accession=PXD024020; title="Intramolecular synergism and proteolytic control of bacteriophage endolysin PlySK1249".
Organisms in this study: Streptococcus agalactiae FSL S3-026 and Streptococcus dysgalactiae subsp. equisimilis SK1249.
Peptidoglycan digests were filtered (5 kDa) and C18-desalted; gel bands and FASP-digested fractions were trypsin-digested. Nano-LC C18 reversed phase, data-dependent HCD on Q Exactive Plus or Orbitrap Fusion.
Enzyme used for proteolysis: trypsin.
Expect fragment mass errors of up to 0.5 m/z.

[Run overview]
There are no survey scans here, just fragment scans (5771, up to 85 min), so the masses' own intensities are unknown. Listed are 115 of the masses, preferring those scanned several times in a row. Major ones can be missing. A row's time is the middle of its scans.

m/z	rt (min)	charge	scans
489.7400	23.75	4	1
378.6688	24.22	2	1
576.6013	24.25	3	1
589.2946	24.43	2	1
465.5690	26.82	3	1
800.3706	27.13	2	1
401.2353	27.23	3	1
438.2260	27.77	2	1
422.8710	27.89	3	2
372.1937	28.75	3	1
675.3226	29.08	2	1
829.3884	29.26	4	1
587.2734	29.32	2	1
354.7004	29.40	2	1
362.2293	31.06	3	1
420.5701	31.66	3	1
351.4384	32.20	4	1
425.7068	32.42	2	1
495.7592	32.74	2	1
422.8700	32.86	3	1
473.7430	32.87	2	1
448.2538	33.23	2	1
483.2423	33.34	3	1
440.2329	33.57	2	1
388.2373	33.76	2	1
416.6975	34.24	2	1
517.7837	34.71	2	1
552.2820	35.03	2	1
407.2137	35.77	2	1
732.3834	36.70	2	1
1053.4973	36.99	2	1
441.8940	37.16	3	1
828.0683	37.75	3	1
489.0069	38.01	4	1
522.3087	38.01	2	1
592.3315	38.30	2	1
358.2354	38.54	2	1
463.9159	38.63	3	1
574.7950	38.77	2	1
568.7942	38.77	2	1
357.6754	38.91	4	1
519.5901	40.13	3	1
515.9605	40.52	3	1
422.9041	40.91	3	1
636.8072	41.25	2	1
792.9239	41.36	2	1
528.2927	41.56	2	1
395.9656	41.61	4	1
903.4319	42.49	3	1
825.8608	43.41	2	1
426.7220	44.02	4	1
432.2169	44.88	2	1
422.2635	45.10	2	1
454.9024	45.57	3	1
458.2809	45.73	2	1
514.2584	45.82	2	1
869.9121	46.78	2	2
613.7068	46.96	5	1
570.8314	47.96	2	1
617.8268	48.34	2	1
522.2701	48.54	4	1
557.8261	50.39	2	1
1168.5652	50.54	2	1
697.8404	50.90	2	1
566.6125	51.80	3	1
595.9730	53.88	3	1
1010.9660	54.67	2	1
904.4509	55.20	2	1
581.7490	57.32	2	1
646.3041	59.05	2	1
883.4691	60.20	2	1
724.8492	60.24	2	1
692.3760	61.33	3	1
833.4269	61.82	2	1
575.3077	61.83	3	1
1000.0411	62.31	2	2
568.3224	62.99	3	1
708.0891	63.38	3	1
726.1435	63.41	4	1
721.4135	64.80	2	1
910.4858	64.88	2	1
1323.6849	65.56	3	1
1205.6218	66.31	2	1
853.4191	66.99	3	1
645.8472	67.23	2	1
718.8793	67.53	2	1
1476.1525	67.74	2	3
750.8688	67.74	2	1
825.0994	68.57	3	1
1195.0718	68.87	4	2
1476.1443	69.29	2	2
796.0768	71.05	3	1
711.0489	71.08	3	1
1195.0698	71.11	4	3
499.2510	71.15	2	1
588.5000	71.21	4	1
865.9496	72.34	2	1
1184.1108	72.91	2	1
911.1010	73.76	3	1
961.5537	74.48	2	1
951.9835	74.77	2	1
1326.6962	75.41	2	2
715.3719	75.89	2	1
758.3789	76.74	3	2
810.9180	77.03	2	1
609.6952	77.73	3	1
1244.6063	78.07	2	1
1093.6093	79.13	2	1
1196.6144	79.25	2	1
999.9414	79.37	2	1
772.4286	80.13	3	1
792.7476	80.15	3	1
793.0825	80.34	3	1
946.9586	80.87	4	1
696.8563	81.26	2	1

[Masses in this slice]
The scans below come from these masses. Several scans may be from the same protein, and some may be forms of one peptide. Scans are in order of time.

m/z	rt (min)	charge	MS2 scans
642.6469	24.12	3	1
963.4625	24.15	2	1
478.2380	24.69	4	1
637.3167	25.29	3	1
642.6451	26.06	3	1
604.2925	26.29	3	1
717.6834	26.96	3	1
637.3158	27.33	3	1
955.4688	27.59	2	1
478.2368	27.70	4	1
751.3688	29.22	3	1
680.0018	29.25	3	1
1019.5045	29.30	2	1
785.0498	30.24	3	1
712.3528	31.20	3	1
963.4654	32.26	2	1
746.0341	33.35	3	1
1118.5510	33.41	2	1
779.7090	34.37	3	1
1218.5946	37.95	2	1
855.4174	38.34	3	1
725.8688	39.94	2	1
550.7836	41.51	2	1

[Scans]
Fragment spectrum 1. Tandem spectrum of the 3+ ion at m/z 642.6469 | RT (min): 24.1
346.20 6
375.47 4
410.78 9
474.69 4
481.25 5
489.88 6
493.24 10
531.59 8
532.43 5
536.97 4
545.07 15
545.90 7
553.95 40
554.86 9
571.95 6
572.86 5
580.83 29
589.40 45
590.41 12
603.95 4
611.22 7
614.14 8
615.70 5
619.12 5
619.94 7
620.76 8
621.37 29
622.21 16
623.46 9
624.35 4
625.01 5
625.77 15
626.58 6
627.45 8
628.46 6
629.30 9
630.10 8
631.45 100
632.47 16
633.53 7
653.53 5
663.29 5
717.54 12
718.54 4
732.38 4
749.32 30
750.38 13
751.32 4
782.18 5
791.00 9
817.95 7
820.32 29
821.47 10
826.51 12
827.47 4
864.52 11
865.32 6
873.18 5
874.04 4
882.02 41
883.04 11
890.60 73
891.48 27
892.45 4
Marked peaks: y3 (346.20) | y4 (493.24) | y5 (621.37) | y6 (749.32) | y7 (820.32) | y7++ (410.78) | y8++ (474.69) | b6 (663.29) | b9++ (489.88) | b10++ (553.95) | b13++ (717.54) | b14++ (791.00) | b15++ (826.51) | b16++ (890.60) | y11-H2O++ (623.46) | b8 or y15++ (864.52) | y5 isotope (622.21) | y7 isotope (821.47)
Interpretation: VVNHVNSNNQAQQM(ox)AQK, very high

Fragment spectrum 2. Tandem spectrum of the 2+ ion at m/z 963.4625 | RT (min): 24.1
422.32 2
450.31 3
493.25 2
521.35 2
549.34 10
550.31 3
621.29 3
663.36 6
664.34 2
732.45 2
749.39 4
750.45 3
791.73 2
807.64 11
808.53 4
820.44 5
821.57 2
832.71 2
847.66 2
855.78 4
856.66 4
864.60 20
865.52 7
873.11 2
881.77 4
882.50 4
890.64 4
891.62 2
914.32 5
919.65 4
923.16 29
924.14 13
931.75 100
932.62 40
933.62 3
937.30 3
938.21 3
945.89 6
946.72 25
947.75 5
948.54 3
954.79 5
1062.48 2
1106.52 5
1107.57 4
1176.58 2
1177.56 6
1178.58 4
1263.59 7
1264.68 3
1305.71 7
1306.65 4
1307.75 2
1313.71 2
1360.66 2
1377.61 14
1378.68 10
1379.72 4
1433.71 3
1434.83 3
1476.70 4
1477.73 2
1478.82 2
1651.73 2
Same neutral mass as scan 1, at another charge and at about the same time. The peaks in common include that scan's b6, y4, y5, y6 and y7.
Marked peaks: y4 (493.25) | y5 (621.29) | y6 (749.39) | y7 (820.44) | y9 (1062.48) | y10 (1176.58) | y11 (1263.59) | y12 (1377.61) | y13 (1476.70) | y14++ (807.64) | y15++ (864.60) | b4 (450.31) | b5 (549.34) | b6 (663.36) | b10 (1106.52) | b11 (1177.56) | b12 (1305.71) | b13 (1433.71) | b15 (1651.73) | y12-NH3 (1360.66) | a4 (422.32) | a5 (521.35) | b5 isotope (550.31) | b6 isotope (664.34) | y7 isotope (821.57) | b10 isotope (1107.57) | b11 isotope (1178.58) | y11 isotope (1264.68) | b12 isotope (1306.65) | y12 isotope (1378.68) | b13 isotope (1434.83) | y13 isotope (1477.73)
Interpretation: VVNHVNSNNQAQQM(ox)AQK, very high

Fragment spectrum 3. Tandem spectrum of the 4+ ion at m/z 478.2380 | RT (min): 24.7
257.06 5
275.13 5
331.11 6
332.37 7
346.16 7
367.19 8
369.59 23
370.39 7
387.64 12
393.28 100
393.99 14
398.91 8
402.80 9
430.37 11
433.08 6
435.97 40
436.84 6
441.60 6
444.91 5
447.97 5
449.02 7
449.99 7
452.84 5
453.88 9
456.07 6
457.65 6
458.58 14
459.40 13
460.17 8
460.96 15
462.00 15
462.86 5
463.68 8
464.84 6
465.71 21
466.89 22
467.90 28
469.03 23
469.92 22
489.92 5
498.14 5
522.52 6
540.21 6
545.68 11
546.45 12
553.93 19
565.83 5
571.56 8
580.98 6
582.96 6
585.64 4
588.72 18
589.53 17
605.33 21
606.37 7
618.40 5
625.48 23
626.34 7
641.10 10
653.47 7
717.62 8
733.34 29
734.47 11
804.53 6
Compared with scan 2, the neutral mass is about 15.99 Da lighter. Moved by the same mass: scan 2's y5 to 605.33, y6 to 733.34, y7 to 804.53.
Marked peaks: y3 (346.16) | y5 (605.33) | y6 (733.34) | y7 (804.53) | y7++ (402.80) | y8++ (466.89) | y15+++ (571.56) | b9++ (489.92) | b10++ (553.93) | b12++ (653.47) | b13++ (717.62) | y5 isotope (606.37) | y6 isotope (734.47)
Interpretation: VVNHVNSNNQAQQMAQK, very high

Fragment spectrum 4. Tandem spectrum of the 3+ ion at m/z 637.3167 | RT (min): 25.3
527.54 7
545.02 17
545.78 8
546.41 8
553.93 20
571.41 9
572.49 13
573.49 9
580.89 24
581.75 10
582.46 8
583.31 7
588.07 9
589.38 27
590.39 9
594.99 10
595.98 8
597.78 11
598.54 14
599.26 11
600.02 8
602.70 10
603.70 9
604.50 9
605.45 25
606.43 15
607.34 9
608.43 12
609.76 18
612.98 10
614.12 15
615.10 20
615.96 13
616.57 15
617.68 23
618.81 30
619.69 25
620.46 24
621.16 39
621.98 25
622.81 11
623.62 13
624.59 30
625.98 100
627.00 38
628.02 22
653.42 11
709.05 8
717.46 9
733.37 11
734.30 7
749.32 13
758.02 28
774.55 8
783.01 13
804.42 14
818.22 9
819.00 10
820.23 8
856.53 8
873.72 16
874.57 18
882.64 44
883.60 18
Same neutral mass as scan 3, in a different charge state. Recurring here: scan 3's b10++, b12++, b13++, y5, y6 and y7.
Marked peaks: y5 (605.45) | y6 (733.37) | y7 (804.42) | y11++ (624.59) | y15++ (856.53) | b10++ (553.93) | b11++ (589.38) | b12++ (653.42) | b13++ (717.46) | b14++ (783.01) | b16++ (882.64)
Interpretation: VVNHVNSNNQAQQMAQK, very high

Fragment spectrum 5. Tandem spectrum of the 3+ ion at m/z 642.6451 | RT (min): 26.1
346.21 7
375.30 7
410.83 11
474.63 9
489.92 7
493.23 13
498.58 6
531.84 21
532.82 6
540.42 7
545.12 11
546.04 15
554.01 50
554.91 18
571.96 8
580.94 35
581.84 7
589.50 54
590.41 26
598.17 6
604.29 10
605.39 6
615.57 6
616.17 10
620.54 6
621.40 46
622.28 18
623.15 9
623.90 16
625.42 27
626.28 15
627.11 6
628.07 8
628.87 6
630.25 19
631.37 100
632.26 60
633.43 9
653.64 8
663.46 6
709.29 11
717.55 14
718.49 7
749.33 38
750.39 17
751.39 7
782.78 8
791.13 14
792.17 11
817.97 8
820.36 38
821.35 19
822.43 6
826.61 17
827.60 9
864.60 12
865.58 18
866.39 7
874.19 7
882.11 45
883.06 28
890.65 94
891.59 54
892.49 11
Same neutral mass as scan 2, in a different charge state, but 2 min later. Recurring here: that scan's b6, y4, y5, y6 and y7.
Marked peaks: y3 (346.21) | y4 (493.23) | y5 (621.40) | y6 (749.33) | y6++ (375.30) | y7 (820.36) | y7++ (410.83) | y8++ (474.63) | y9++ (531.84) | b6 (663.46) | b9++ (489.92) | b10++ (554.01) | b11++ (589.50) | b12++ (653.64) | b13++ (717.55) | b14++ (791.13) | b15++ (826.61) | b16++ (890.65) | y15++ or b8 (864.60) | y5 isotope (622.28) | y7 isotope (821.35)
Interpretation: VVNHVNSNNQAQQM(ox)AQK, very high

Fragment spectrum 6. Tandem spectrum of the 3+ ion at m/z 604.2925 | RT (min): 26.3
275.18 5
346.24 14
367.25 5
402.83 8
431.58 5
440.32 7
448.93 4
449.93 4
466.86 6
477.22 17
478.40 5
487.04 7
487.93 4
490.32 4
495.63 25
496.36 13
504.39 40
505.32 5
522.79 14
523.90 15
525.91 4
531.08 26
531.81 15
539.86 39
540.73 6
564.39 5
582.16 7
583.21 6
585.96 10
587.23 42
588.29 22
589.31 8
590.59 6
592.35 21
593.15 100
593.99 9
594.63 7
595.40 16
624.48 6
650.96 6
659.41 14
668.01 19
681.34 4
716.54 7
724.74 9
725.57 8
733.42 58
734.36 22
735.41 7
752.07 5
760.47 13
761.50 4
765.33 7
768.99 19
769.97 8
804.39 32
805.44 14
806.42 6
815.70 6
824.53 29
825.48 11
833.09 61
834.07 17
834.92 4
Relative to scan 3, the neutral mass is about 99.07 Da lighter. The peaks in common include scan 3's y3, y7 and y8++. Moved by the same mass, divided by the ion's charge: scan 3's b9++ to 440.32 (b8++ here), b10++ to 504.39 (b9++ here), b13++ to 668.01 (b12++ here).
Marked peaks: y2 (275.18) | y3 (346.24) | y4 (477.22) | y7 (804.39) | y8++ (466.86) | y9++ (523.90) | y11++ (624.48) | y12++ (681.34) | b5 (564.39) | b7 (765.33) | b8++ (440.32) | b9++ (504.39) | b10++ (539.86) | b12++ (668.01) | b14++ (768.99) | b15++ (833.09) | y5-H2O (587.23) | y6 or b13++ (733.42) | y4 isotope (478.40) | y7 isotope (805.44)
Interpretation: VNHVNSNNQAQQMAQK, very high

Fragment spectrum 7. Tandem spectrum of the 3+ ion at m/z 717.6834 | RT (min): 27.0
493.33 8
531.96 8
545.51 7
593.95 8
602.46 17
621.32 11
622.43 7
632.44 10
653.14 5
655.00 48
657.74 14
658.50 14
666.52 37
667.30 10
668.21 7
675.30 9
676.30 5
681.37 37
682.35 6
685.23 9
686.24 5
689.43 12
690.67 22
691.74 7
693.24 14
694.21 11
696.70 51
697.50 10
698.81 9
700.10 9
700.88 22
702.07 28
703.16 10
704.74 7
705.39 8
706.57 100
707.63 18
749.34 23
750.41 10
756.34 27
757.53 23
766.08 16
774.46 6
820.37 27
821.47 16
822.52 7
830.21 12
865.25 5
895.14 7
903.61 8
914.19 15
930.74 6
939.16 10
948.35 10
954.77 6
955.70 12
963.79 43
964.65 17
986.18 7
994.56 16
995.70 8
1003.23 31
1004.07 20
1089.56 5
Against scan 1, the neutral mass is about 225.11 Da heavier. Recurring here: scan 1's y4, y5, y6 and y7. Moved by the same mass, divided by the ion's charge: scan 1's b9++ to 602.46 (b11++ here), b10++ to 666.52 (b12++ here), b13++ to 830.21 (b15++ here), b14++ to 903.61 (b16++ here), b15++ to 939.16 (b17++ here).
Marked peaks: y4 (493.33) | y5 (621.32) | y6 (749.34) | y7 (820.37) | y8 (948.35) | y9++ (531.96) | y11++ (632.44) | y12++ (689.43) | y16++ (914.19) | y17++ (963.79) | b6 (675.30) | b7 (774.46) | b10 (1089.56) | b10++ (545.51) | b11++ (602.46) | b12++ (666.52) | b13++ (702.07) | b14++ (766.08) | b15++ (830.21) | b16++ (903.61) | b17++ (939.16) | b18++ (1003.23) | b7-H2O (756.34) | y6 isotope (750.41) | y7 isotope (821.47)
Interpretation: PQVVNHVNSNNQAQQM(ox)AQK, very high

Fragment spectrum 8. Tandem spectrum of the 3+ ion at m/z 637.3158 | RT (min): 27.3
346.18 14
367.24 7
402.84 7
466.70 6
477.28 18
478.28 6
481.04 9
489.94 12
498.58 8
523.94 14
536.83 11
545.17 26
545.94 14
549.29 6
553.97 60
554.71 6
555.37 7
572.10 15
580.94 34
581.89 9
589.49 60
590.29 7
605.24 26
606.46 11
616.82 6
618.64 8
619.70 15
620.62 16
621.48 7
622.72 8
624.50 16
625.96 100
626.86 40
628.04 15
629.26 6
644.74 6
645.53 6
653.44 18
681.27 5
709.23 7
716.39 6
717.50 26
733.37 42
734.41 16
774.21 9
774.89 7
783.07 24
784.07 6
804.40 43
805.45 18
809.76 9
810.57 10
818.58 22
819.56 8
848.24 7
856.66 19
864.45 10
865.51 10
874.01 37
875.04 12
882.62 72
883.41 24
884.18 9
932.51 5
The same neutral mass as scan 3, in a different charge state, but 3 min later. Shared peaks include scan 3's b12++, b13++, y3, y5, y6, y7, y7++ and y8++.
Marked peaks: y3 (346.18) | y4 (477.28) | y5 (605.24) | y6 (733.37) | y7 (804.40) | y7++ (402.84) | y8 (932.51) | y8++ (466.70) | y9++ (523.94) | y10++ (580.94) | y11++ (624.50) | y12++ (681.27) | y15++ (856.66) | b5 (549.29) | b8 (864.45) | b9++ (489.94) | b10++ (553.97) | b11++ (589.49) | b12++ (653.44) | b13++ (717.50) | b14++ (783.07) | b15++ (818.58) | b16++ (882.62) | y6-NH3 (716.39) | y4 isotope (478.28) | y6 isotope (734.41) | y7 isotope (805.45)
Interpretation: VVNHVNSNNQAQQMAQK, very high

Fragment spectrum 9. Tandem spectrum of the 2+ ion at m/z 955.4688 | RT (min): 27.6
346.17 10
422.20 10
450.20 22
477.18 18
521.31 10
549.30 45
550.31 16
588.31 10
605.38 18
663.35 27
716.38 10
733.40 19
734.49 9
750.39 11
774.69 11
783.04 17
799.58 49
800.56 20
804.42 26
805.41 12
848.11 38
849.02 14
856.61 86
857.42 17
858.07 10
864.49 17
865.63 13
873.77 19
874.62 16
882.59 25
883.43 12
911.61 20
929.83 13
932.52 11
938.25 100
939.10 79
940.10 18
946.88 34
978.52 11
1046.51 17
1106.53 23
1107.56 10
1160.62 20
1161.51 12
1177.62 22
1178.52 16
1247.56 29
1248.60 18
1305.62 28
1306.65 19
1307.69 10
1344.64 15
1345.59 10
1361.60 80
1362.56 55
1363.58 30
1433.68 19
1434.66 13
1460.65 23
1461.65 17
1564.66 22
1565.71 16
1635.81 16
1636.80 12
Same neutral mass as scan 3, in a different charge state, but 3 min later. Recurring here: scan 3's y3, y5 and y7.
Marked peaks: y3 (346.17) | y4 (477.18) | y5 (605.38) | y7 (804.42) | y8 (932.52) | y9 (1046.51) | y10 (1160.62) | y11 (1247.56) | y12 (1361.60) | y13 (1460.65) | y14++ (799.58) | y15++ (856.61) | b4 (450.20) | b5 (549.30) | b6 (663.35) | b7 (750.39) | b8 (864.49) | b9 (978.52) | b10 (1106.53) | b11 (1177.62) | b12 (1305.62) | b13 (1433.68) | b14 (1564.66) | b14++ (783.04) | b15 (1635.81) | b16++ (882.59) | y5-NH3 (588.31) | y6-NH3 (716.38) | a4 (422.20) | a5 (521.31) | y6 or b7-NH3 (733.40) | precursor-H2O++ (946.88) | b5 isotope (550.31) | y7 isotope (805.41) | b10 isotope (1107.56) | y10 isotope (1161.51) | b11 isotope (1178.52) | y11 isotope (1248.60) | b12 isotope (1306.65) | y12 isotope (1362.56) | b13 isotope (1434.66) | y13 isotope (1461.65) | b14 isotope (1565.71) | b15 isotope (1636.80)
Interpretation: VVNHVNSNNQAQQMAQK, very high

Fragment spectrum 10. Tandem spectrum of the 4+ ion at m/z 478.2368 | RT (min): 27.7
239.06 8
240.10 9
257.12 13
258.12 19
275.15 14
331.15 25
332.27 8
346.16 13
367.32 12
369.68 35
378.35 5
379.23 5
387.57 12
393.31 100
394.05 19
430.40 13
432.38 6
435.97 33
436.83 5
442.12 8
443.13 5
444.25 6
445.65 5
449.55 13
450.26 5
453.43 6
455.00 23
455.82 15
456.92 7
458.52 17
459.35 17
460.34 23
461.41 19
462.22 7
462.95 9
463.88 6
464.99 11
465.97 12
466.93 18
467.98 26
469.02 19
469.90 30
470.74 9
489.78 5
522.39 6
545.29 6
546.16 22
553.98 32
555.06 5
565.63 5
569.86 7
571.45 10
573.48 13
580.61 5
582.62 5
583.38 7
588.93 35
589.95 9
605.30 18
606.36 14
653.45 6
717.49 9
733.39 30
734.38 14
The same precursor as scan 3, but 3 min later. Recurring here: scan 3's b9++, b10++, b12++, b13++, y3, y5, y6 and y8++.
Marked peaks: y2 (275.15) | y3 (346.16) | y5 (605.30) | y6 (733.39) | y8++ (466.93) | b4 (450.26) | b9++ (489.78) | b10++ (553.98) | b12++ (653.45) | b13++ (717.49) | y2-H2O (257.12) | y2-NH3 (258.12) | y6 isotope (734.38)
Interpretation: VVNHVNSNNQAQQMAQK, very high

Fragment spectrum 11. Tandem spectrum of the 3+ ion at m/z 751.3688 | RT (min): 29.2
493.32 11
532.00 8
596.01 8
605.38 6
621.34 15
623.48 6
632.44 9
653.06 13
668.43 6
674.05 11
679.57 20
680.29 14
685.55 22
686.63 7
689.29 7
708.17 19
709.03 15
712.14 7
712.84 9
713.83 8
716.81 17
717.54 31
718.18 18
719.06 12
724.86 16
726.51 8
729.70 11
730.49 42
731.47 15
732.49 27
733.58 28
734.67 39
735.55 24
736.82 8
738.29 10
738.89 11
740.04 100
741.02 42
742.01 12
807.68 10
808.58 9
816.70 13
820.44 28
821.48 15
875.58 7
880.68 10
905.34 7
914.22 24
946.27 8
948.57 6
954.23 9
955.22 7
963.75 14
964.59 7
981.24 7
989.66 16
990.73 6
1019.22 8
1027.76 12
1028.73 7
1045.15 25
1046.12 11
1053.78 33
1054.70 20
Compared with scan 7, the neutral mass is about 101.06 Da heavier. The peaks in common include that scan's y4, y5, y7, y8, y11++, y12++, y16++ and y17++. Moved by the same mass, divided by the ion's charge: scan 7's b7 to 875.58 (b8 here), b10++ to 596.01 (b11++ here), b11++ to 653.06 (b12++ here), b12++ to 716.81 (b13++ here), b14++ to 816.70 (b15++ here).
Marked peaks: y4 (493.32) | y5 (621.34) | y7 (820.44) | y8 (948.57) | y11++ (632.44) | y12++ (689.29) | y13++ (738.89) | y16++ (914.22) | y17++ (963.75) | y18++ (1027.76) | b8 (875.58) | b11++ (596.01) | b12++ (653.06) | b13++ (716.81) | b15++ (816.70) | b16++ (880.68) | b17++ (954.23) | b19++ (1053.78) | y11-H2O++ (623.48) | y14++ or b15-H2O++ (807.68) | b18++ or b9 (989.66) | y7 isotope (821.48)
Interpretation: TPQVVNHVNSNNQAQQM(ox)AQK, very high

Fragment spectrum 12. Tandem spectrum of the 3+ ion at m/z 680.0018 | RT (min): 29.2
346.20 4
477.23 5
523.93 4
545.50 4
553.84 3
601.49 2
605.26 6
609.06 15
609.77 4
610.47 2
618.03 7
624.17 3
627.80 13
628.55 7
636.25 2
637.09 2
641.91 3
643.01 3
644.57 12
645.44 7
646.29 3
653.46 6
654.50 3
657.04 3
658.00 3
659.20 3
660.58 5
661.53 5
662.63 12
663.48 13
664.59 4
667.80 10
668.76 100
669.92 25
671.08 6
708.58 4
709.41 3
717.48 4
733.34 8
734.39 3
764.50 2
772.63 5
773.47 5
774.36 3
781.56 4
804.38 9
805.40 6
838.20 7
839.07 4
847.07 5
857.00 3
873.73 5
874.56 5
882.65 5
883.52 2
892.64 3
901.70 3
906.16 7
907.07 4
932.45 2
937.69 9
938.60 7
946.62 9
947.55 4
Against scan 4, this peptide measures about 128.06 Da heavier. Shared peaks include that scan's y5, y6 and y7.
Marked peaks: y3 (346.20) | y4 (477.23) | y5 (605.26) | y6 (733.34) | y7 (804.38) | y8 (932.45) | b11-H2O++ (609.06) | b12-H2O++ (644.57) | b17-H2O++ (937.69) | b17++ or y17-H2O++ (946.62) | y6 isotope (734.39) | y7 isotope (805.40)
Interpretation: QVVNHVNSNNQAQQMAQK, very high

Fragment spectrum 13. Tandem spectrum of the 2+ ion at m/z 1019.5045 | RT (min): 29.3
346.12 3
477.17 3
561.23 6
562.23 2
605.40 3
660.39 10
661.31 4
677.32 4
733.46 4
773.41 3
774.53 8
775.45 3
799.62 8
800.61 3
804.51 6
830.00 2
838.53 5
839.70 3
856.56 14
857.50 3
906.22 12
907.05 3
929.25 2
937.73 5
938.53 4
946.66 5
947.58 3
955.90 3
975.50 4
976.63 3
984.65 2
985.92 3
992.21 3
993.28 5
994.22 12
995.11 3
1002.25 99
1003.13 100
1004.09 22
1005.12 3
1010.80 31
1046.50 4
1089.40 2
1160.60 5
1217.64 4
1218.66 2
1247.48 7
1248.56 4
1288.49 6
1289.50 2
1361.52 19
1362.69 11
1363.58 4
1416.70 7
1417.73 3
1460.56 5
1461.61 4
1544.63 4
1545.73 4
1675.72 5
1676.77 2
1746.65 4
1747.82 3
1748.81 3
Compared with scan 8, this peptide measures about 128.07 Da heavier. The peaks in common include scan 8's y3, y4 and y15++. Shifted by that mass: scan 8's b5 to 677.32 (b6 here).
Marked peaks: y3 (346.12) | y4 (477.17) | y9 (1046.50) | y10 (1160.60) | y11 (1247.48) | y12 (1361.52) | y13 (1460.56) | y14++ (799.62) | y15++ (856.56) | y16++ (906.22) | b6 (677.32) | b5-NH3 (561.23) | b6-NH3 (660.39) | b7-H2O (773.41) | b9-NH3 (975.50) | b10-NH3 (1089.40) | b12-NH3 (1288.49) | b13-NH3 (1416.70) | b14-NH3 (1544.63) | b15-NH3 (1675.72) | b16-NH3 (1746.65) | precursor-H2O++ (1010.80) | b5-NH3 isotope (562.23) | b6-NH3 isotope (661.31) | b9-NH3 isotope (976.63) | y11 isotope (1248.56) | b12-NH3 isotope (1289.50) | y12 isotope (1362.69) | b13-NH3 isotope (1417.73) | y13 isotope (1461.61) | b15-NH3 isotope (1676.77) | b16-NH3 isotope (1747.82)
Interpretation: QVVNHVNSNNQAQQMAQK, very high

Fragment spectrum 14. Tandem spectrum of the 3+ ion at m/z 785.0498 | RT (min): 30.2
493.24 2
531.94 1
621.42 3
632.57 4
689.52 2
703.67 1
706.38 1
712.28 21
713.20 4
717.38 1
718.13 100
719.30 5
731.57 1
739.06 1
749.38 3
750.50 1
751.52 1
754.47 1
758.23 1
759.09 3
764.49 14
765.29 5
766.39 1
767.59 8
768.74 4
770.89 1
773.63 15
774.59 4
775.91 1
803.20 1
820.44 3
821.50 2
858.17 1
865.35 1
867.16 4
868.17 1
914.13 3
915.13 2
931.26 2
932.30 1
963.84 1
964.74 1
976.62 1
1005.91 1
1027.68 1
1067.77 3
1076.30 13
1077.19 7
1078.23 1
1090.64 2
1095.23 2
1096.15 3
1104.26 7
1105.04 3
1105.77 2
Compared with scan 11, the neutral mass is about 101.04 Da heavier. The peaks in common include that scan's y5, y7, y11++ and y16++. Shifted by that mass, divided by the ion's charge: that scan's b13++ to 767.59 (b14++ here), b15++ to 867.16 (b16++ here), b19++ to 1104.26 (b20++ here).
Marked peaks: y5 (621.42) | y6 (749.38) | y7 (820.44) | y11++ (632.57) | y16++ (914.13) | y19++ (1076.30) | y19+++ (718.13) | b14++ (767.59) | b16++ (867.16) | b20++ (1104.26) | a7 or y19-NH3+++ (712.28) | y6 isotope (750.50) | y7 isotope (821.50)
Interpretation: TTPQVVNHVNSNNQAQQM(ox)AQK, very high

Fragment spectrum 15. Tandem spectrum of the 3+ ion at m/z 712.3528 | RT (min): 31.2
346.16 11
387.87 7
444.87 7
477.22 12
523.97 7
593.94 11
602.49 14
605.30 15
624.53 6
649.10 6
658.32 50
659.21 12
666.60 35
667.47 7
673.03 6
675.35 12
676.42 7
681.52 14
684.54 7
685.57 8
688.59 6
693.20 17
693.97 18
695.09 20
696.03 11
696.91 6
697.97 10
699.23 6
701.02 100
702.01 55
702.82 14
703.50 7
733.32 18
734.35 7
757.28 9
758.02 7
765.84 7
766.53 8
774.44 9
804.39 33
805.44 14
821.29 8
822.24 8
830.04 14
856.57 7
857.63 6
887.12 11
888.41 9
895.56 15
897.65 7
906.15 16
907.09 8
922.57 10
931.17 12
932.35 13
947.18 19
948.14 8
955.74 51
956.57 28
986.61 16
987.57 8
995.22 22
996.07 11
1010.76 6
Against scan 7, the neutral mass is about 15.99 Da lighter. The peaks in common include that scan's b6, b7, b11++, b12++, b14++ and b15++. Shifted by that mass, divided by the ion's charge: scan 7's b16++ to 895.56, b17++ to 931.17, b18++ to 995.22, y4 to 477.22, y5 to 605.30.
Marked peaks: y3 (346.16) | y4 (477.22) | y5 (605.30) | y6 (733.32) | y7 (804.39) | y8 (932.35) | y9++ (523.97) | y11++ (624.53) | y12++ (681.52) | y15++ (856.57) | y16++ (906.15) | y17++ (955.74) | b6 (675.35) | b7 (774.44) | b7++ (387.87) | b8 (888.41) | b8++ (444.87) | b11++ (602.49) | b12++ (666.60) | b14++ (765.84) | b15++ (830.04) | b16++ (895.56) | b17++ (931.17) | b18++ (995.22) | b6-NH3 (658.32) | b6-NH3 isotope (659.21) | y6 isotope (734.35) | y7 isotope (805.44)
Interpretation: PQVVNHVNSNNQAQQMAQK, very high

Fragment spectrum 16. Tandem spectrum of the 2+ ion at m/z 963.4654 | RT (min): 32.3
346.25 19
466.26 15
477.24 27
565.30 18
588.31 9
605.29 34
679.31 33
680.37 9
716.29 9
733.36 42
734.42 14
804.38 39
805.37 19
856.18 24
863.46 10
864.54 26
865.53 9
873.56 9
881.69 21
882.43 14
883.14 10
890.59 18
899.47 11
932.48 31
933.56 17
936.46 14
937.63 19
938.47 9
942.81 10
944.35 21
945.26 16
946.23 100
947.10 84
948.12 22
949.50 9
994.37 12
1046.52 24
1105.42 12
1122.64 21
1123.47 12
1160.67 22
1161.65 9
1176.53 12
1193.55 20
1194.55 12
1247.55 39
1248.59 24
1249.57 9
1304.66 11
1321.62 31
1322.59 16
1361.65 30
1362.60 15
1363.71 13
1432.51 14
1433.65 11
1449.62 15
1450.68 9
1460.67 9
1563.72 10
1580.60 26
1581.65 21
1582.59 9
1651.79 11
Marked peaks: no ion series assigned
Interpretation: unassigned

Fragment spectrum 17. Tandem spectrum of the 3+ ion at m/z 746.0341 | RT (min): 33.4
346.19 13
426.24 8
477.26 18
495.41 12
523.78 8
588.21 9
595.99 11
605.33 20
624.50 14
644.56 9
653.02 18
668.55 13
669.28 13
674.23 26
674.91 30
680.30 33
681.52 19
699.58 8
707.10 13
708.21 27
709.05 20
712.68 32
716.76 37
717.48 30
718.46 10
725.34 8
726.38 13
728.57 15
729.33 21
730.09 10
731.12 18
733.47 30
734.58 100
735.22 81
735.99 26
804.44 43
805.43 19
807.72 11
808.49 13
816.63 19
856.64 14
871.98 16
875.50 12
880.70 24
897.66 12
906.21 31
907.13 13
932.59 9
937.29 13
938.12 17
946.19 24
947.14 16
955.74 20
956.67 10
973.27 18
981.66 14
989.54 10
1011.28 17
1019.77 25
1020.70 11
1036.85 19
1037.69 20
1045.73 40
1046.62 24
Compared with scan 11, the neutral mass is about 16.00 Da lighter. Shared peaks include scan 11's b8, b11++, b12++, b13++, b15++ and b16++. Moved by the same mass, divided by the ion's charge: scan 11's b17++ to 946.19, b19++ to 1045.73, y4 to 477.26, y5 to 605.33, y7 to 804.44.
Marked peaks: y3 (346.19) | y4 (477.26) | y5 (605.33) | y6 (733.47) | y7 (804.44) | y8 (932.59) | y11++ (624.50) | y13++ (731.12) | y15++ (856.64) | y16++ (906.21) | y17++ (955.74) | y18++ (1019.77) | y18+++ (680.30) | y19+++ (712.68) | b4 (426.24) | b8 (875.50) | b9 (989.54) | b9++ (495.41) | b11++ (595.99) | b12++ (653.02) | b13++ (716.76) | b15++ (816.63) | b16++ (880.70) | b17++ (946.19) | b18++ (981.66) | b19++ (1045.73) | y7 isotope (805.43)
Interpretation: TPQVVNHVNSNNQAQQMAQK, very high

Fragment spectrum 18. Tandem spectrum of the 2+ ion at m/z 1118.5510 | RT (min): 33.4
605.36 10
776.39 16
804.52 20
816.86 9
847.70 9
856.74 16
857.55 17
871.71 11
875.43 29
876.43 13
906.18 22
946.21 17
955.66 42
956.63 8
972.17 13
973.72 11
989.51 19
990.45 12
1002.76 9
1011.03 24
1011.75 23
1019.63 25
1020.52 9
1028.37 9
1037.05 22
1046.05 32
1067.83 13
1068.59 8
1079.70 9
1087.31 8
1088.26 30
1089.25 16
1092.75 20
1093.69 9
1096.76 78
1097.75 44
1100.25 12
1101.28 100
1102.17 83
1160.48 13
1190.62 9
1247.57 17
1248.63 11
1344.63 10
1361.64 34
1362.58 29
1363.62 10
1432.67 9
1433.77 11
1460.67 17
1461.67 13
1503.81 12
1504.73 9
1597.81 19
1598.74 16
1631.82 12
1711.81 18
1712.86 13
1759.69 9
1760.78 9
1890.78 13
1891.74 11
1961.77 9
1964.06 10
Same neutral mass as scan 17, at another charge and at about the same time. Shared peaks include scan 17's b8, b9, y5, y7, y16++, y17++ and y18++.
Marked peaks: y5 (605.36) | y7 (804.52) | y10 (1160.48) | y11 (1247.57) | y12 (1361.64) | y13 (1460.67) | y14 (1597.81) | y15 (1711.81) | y16++ (906.18) | y17++ (955.66) | y18++ (1019.63) | b7 (776.39) | b8 (875.43) | b9 (989.51) | b11 (1190.62) | b13 (1432.67) | b14 (1503.81) | b15 (1631.82) | b16 (1759.69) | b17 (1890.78) | b18 (1961.77) | y12-NH3 (1344.63) | b8-H2O (857.55) | b8 isotope (876.43) | b9 isotope (990.45) | y11 isotope (1248.63) | y12 isotope (1362.58) | y13 isotope (1461.67) | b14 isotope (1504.73) | y14 isotope (1598.74) | y15 isotope (1712.86) | b16 isotope (1760.78) | b17 isotope (1891.74)
Interpretation: TPQVVNHVNSNNQAQQMAQK, very high

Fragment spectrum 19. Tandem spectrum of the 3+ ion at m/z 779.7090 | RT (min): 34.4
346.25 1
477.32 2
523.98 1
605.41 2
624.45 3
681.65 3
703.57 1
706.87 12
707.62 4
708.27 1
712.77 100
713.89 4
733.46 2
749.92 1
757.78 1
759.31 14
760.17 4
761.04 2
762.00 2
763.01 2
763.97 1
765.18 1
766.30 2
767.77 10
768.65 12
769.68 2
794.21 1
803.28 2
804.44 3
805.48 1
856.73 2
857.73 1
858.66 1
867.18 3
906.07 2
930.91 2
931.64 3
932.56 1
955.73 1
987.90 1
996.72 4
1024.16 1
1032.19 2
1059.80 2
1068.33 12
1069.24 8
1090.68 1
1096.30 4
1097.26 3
Against scan 14, this peptide measures about 16.02 Da lighter. Shared peaks include that scan's b14++ and b16++. Shifted by that mass, divided by the ion's charge: scan 14's b20++ to 1096.30, y5 to 605.41, y7 to 804.44, y11++ to 624.45, y19++ to 1068.33.
Marked peaks: y5 (605.41) | y7 (804.44) | y11++ (624.45) | y12++ (681.65) | y19++ (1068.33) | y19+++ (712.77) | b14++ (767.77) | b16++ (867.18) | b18++ (996.72) | b19++ (1032.19) | b20++ (1096.30) | b14-NH3++ (759.31) | y7 isotope (805.48)
Interpretation: TTPQVVNHVNSNNQAQQMAQK, high

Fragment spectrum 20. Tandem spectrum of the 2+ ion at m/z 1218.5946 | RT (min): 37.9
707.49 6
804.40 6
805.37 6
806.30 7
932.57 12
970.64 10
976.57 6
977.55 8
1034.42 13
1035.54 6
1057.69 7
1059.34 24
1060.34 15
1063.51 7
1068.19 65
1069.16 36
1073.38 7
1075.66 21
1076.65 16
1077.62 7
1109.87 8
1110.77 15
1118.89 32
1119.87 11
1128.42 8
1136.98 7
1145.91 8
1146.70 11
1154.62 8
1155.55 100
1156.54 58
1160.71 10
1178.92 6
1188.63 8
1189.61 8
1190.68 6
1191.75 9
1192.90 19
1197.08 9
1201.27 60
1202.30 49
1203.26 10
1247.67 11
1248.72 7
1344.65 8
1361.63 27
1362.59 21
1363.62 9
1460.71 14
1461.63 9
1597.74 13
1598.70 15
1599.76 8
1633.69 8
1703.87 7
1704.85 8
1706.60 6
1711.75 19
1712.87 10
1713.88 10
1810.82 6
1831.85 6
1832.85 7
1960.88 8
Compared with scan 18, this peptide measures about 200.09 Da heavier. Recurring here: scan 18's y7, y10, y11, y12, y13, y14 and y15. Shifted by that mass: that scan's b7 to 976.57 (b9 here), b8 to 1075.66 (b10 here), b9 to 1189.61 (b11 here), b14 to 1703.87 (b16 here), b15 to 1831.85 (b17 here).
Marked peaks: y7 (804.40) | y8 (932.57) | y10 (1160.71) | y11 (1247.67) | y12 (1361.63) | y13 (1460.71) | y14 (1597.74) | y15 (1711.75) | y16 (1810.82) | y19++ (1068.19) | y20++ (1118.89) | b9 (976.57) | b10 (1075.66) | b11 (1189.61) | b16 (1703.87) | b17 (1831.85) | y12-NH3 (1344.65) | b7-H2O (707.49) | b10-H2O (1057.69) | b10 isotope (1076.65) | b11 isotope (1190.68) | y12 isotope (1362.59) | y13 isotope (1461.63) | y14 isotope (1598.70) | b16 isotope (1704.85) | y15 isotope (1712.87) | b17 isotope (1832.85)
Interpretation: VTTPQVVNHVNSNNQAQQMAQK, high

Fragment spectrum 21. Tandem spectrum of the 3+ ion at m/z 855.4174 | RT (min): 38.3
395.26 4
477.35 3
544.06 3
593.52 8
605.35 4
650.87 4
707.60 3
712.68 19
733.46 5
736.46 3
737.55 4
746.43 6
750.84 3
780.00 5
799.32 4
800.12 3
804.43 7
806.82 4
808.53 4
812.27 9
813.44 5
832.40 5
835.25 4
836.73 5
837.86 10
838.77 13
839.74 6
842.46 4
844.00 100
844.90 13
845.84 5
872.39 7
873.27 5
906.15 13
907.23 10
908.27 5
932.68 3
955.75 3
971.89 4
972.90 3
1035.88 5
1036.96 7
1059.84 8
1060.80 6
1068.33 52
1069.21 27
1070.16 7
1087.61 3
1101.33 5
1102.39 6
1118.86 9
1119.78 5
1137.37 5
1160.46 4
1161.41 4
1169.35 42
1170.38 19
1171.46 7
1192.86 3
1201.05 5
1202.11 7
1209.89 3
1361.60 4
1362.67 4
Relative to scan 20, the neutral mass is about 128.06 Da heavier. Recurring here: that scan's y7, y12, y19++ and y20++.
Marked peaks: y4 (477.35) | y5 (605.35) | y6 (733.46) | y7 (804.43) | y12 (1361.60) | y16++ (906.15) | y19++ (1068.33) | y19+++ (712.68) | y20++ (1118.86) | y21++ (1169.35) | y19-NH3++ (1059.84) | b7-H2O (736.46) | y12 isotope (1362.67)
Interpretation: QVTTPQVVNHVNSNNQAQQMAQK, high

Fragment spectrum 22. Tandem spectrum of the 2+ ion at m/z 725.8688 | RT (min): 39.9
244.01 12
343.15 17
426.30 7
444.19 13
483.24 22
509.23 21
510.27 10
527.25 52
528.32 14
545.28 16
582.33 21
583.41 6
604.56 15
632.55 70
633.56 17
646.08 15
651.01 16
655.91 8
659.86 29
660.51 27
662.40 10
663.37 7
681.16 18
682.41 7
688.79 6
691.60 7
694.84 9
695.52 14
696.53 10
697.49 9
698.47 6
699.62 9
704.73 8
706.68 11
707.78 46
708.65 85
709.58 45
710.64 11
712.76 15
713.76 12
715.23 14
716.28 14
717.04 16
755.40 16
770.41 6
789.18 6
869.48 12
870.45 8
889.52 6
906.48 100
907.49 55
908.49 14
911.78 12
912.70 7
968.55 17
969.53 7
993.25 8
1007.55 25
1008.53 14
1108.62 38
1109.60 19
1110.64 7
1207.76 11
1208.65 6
Marked peaks: y4 (483.24) | y5 (582.33) | y8 (906.48) | y9 (1007.55) | y10 (1108.62) | y11 (1207.76) | y11++ (604.56) | b2 (244.01) | b3 (343.15) | b4 (444.19) | b5 (545.28) | b7 (770.41) | b8 (869.48) | b9 (968.55) | y8-NH3 (889.52) | b4-H2O (426.30) | b5-H2O (527.25) | precursor-H2O++ (717.04) | y5 isotope (583.41) | b8 isotope (870.45) | y8 isotope (907.49) | b9 isotope (969.53) | y9 isotope (1008.53) | y10 isotope (1109.60) | y11 isotope (1208.65)
Interpretation: DQVTTPQVVNHVN, very high

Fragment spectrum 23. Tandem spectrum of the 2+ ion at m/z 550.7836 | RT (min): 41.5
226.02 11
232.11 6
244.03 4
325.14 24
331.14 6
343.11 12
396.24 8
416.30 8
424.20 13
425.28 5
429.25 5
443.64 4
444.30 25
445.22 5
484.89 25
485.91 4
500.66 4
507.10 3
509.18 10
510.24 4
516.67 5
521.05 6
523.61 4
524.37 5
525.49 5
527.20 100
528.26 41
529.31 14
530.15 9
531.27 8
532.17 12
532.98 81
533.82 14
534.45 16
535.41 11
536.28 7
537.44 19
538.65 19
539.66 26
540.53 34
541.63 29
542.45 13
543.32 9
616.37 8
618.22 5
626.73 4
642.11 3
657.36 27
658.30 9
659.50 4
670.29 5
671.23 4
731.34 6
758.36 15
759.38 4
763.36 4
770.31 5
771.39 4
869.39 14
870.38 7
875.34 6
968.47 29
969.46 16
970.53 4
Relative to scan 22, the neutral mass is about 350.17 Da lighter. The peaks in common include scan 22's b2, b3, b4, b7, b8 and b9. Moved by the same mass: that scan's y5 to 232.11 (y2 here), y9 to 657.36 (y6 here), y10 to 758.36 (y7 here).
Marked peaks: y2 (232.11) | y3 (331.14) | y6 (657.36) | y7 (758.36) | b2 (244.03) | b3 (343.11) | b4 (444.30) | b7 (770.31) | b8 (869.39) | b9 (968.47) | b2-H2O (226.02) | b3-H2O (325.14) | b5-H2O (527.20) | b4 isotope (445.22) | b5-H2O isotope (528.26) | y6 isotope (658.30) | y7 isotope (759.38) | b8 isotope (870.38) | b9 isotope (969.46)
Interpretation: DQVTTPQVVN, very high

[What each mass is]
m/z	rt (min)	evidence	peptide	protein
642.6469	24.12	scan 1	VVNHVNSNNQAQQM(ox)AQK	Protein B (P09879)
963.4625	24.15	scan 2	VVNHVNSNNQAQQM(ox)AQK	Protein B (P09879)
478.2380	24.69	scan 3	VVNHVNSNNQAQQMAQK	Protein B (P09879)
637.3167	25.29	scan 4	VVNHVNSNNQAQQMAQK	Protein B (P09879)
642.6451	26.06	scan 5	VVNHVNSNNQAQQM(ox)AQK	Protein B (P09879)
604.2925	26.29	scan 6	VNHVNSNNQAQQMAQK	Protein B (P09879)
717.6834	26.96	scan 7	PQVVNHVNSNNQAQQM(ox)AQK	Protein B (P09879)
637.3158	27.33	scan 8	VVNHVNSNNQAQQMAQK	Protein B (P09879)
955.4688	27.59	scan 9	VVNHVNSNNQAQQMAQK	Protein B (P09879)
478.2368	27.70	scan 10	VVNHVNSNNQAQQMAQK	Protein B (P09879)
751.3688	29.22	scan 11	TPQVVNHVNSNNQAQQM(ox)AQK	Protein B (P09879)
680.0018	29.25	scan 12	QVVNHVNSNNQAQQMAQK	Protein B (P09879)
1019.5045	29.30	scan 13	QVVNHVNSNNQAQQMAQK	Protein B (P09879)
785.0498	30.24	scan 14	TTPQVVNHVNSNNQAQQM(ox)AQK	Protein B (P09879)
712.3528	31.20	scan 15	PQVVNHVNSNNQAQQMAQK	Protein B (P09879)
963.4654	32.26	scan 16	unknown	-
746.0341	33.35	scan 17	TPQVVNHVNSNNQAQQMAQK	Protein B (P09879)
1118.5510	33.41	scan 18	TPQVVNHVNSNNQAQQMAQK	Protein B (P09879)
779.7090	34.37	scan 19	TTPQVVNHVNSNNQAQQMAQK	Protein B (P09879)
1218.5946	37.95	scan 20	VTTPQVVNHVNSNNQAQQMAQK	Protein B (P09879)
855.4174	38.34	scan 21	QVTTPQVVNHVNSNNQAQQMAQK	Protein B (P09879)
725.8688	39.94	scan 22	DQVTTPQVVNHVN	Protein B (P09879)
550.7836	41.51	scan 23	DQVTTPQVVN	Protein B (P09879)

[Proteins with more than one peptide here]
- Scans 1, 2, 3, 4, 5, 6, 7, 8, 9, 10, 11, 12, 13, 14, 15, 17, 18, 19, 20, 21, 22 and 23: 10 peptides of Protein B (P09879). These scans cover residues 1-24 of its 226 residues.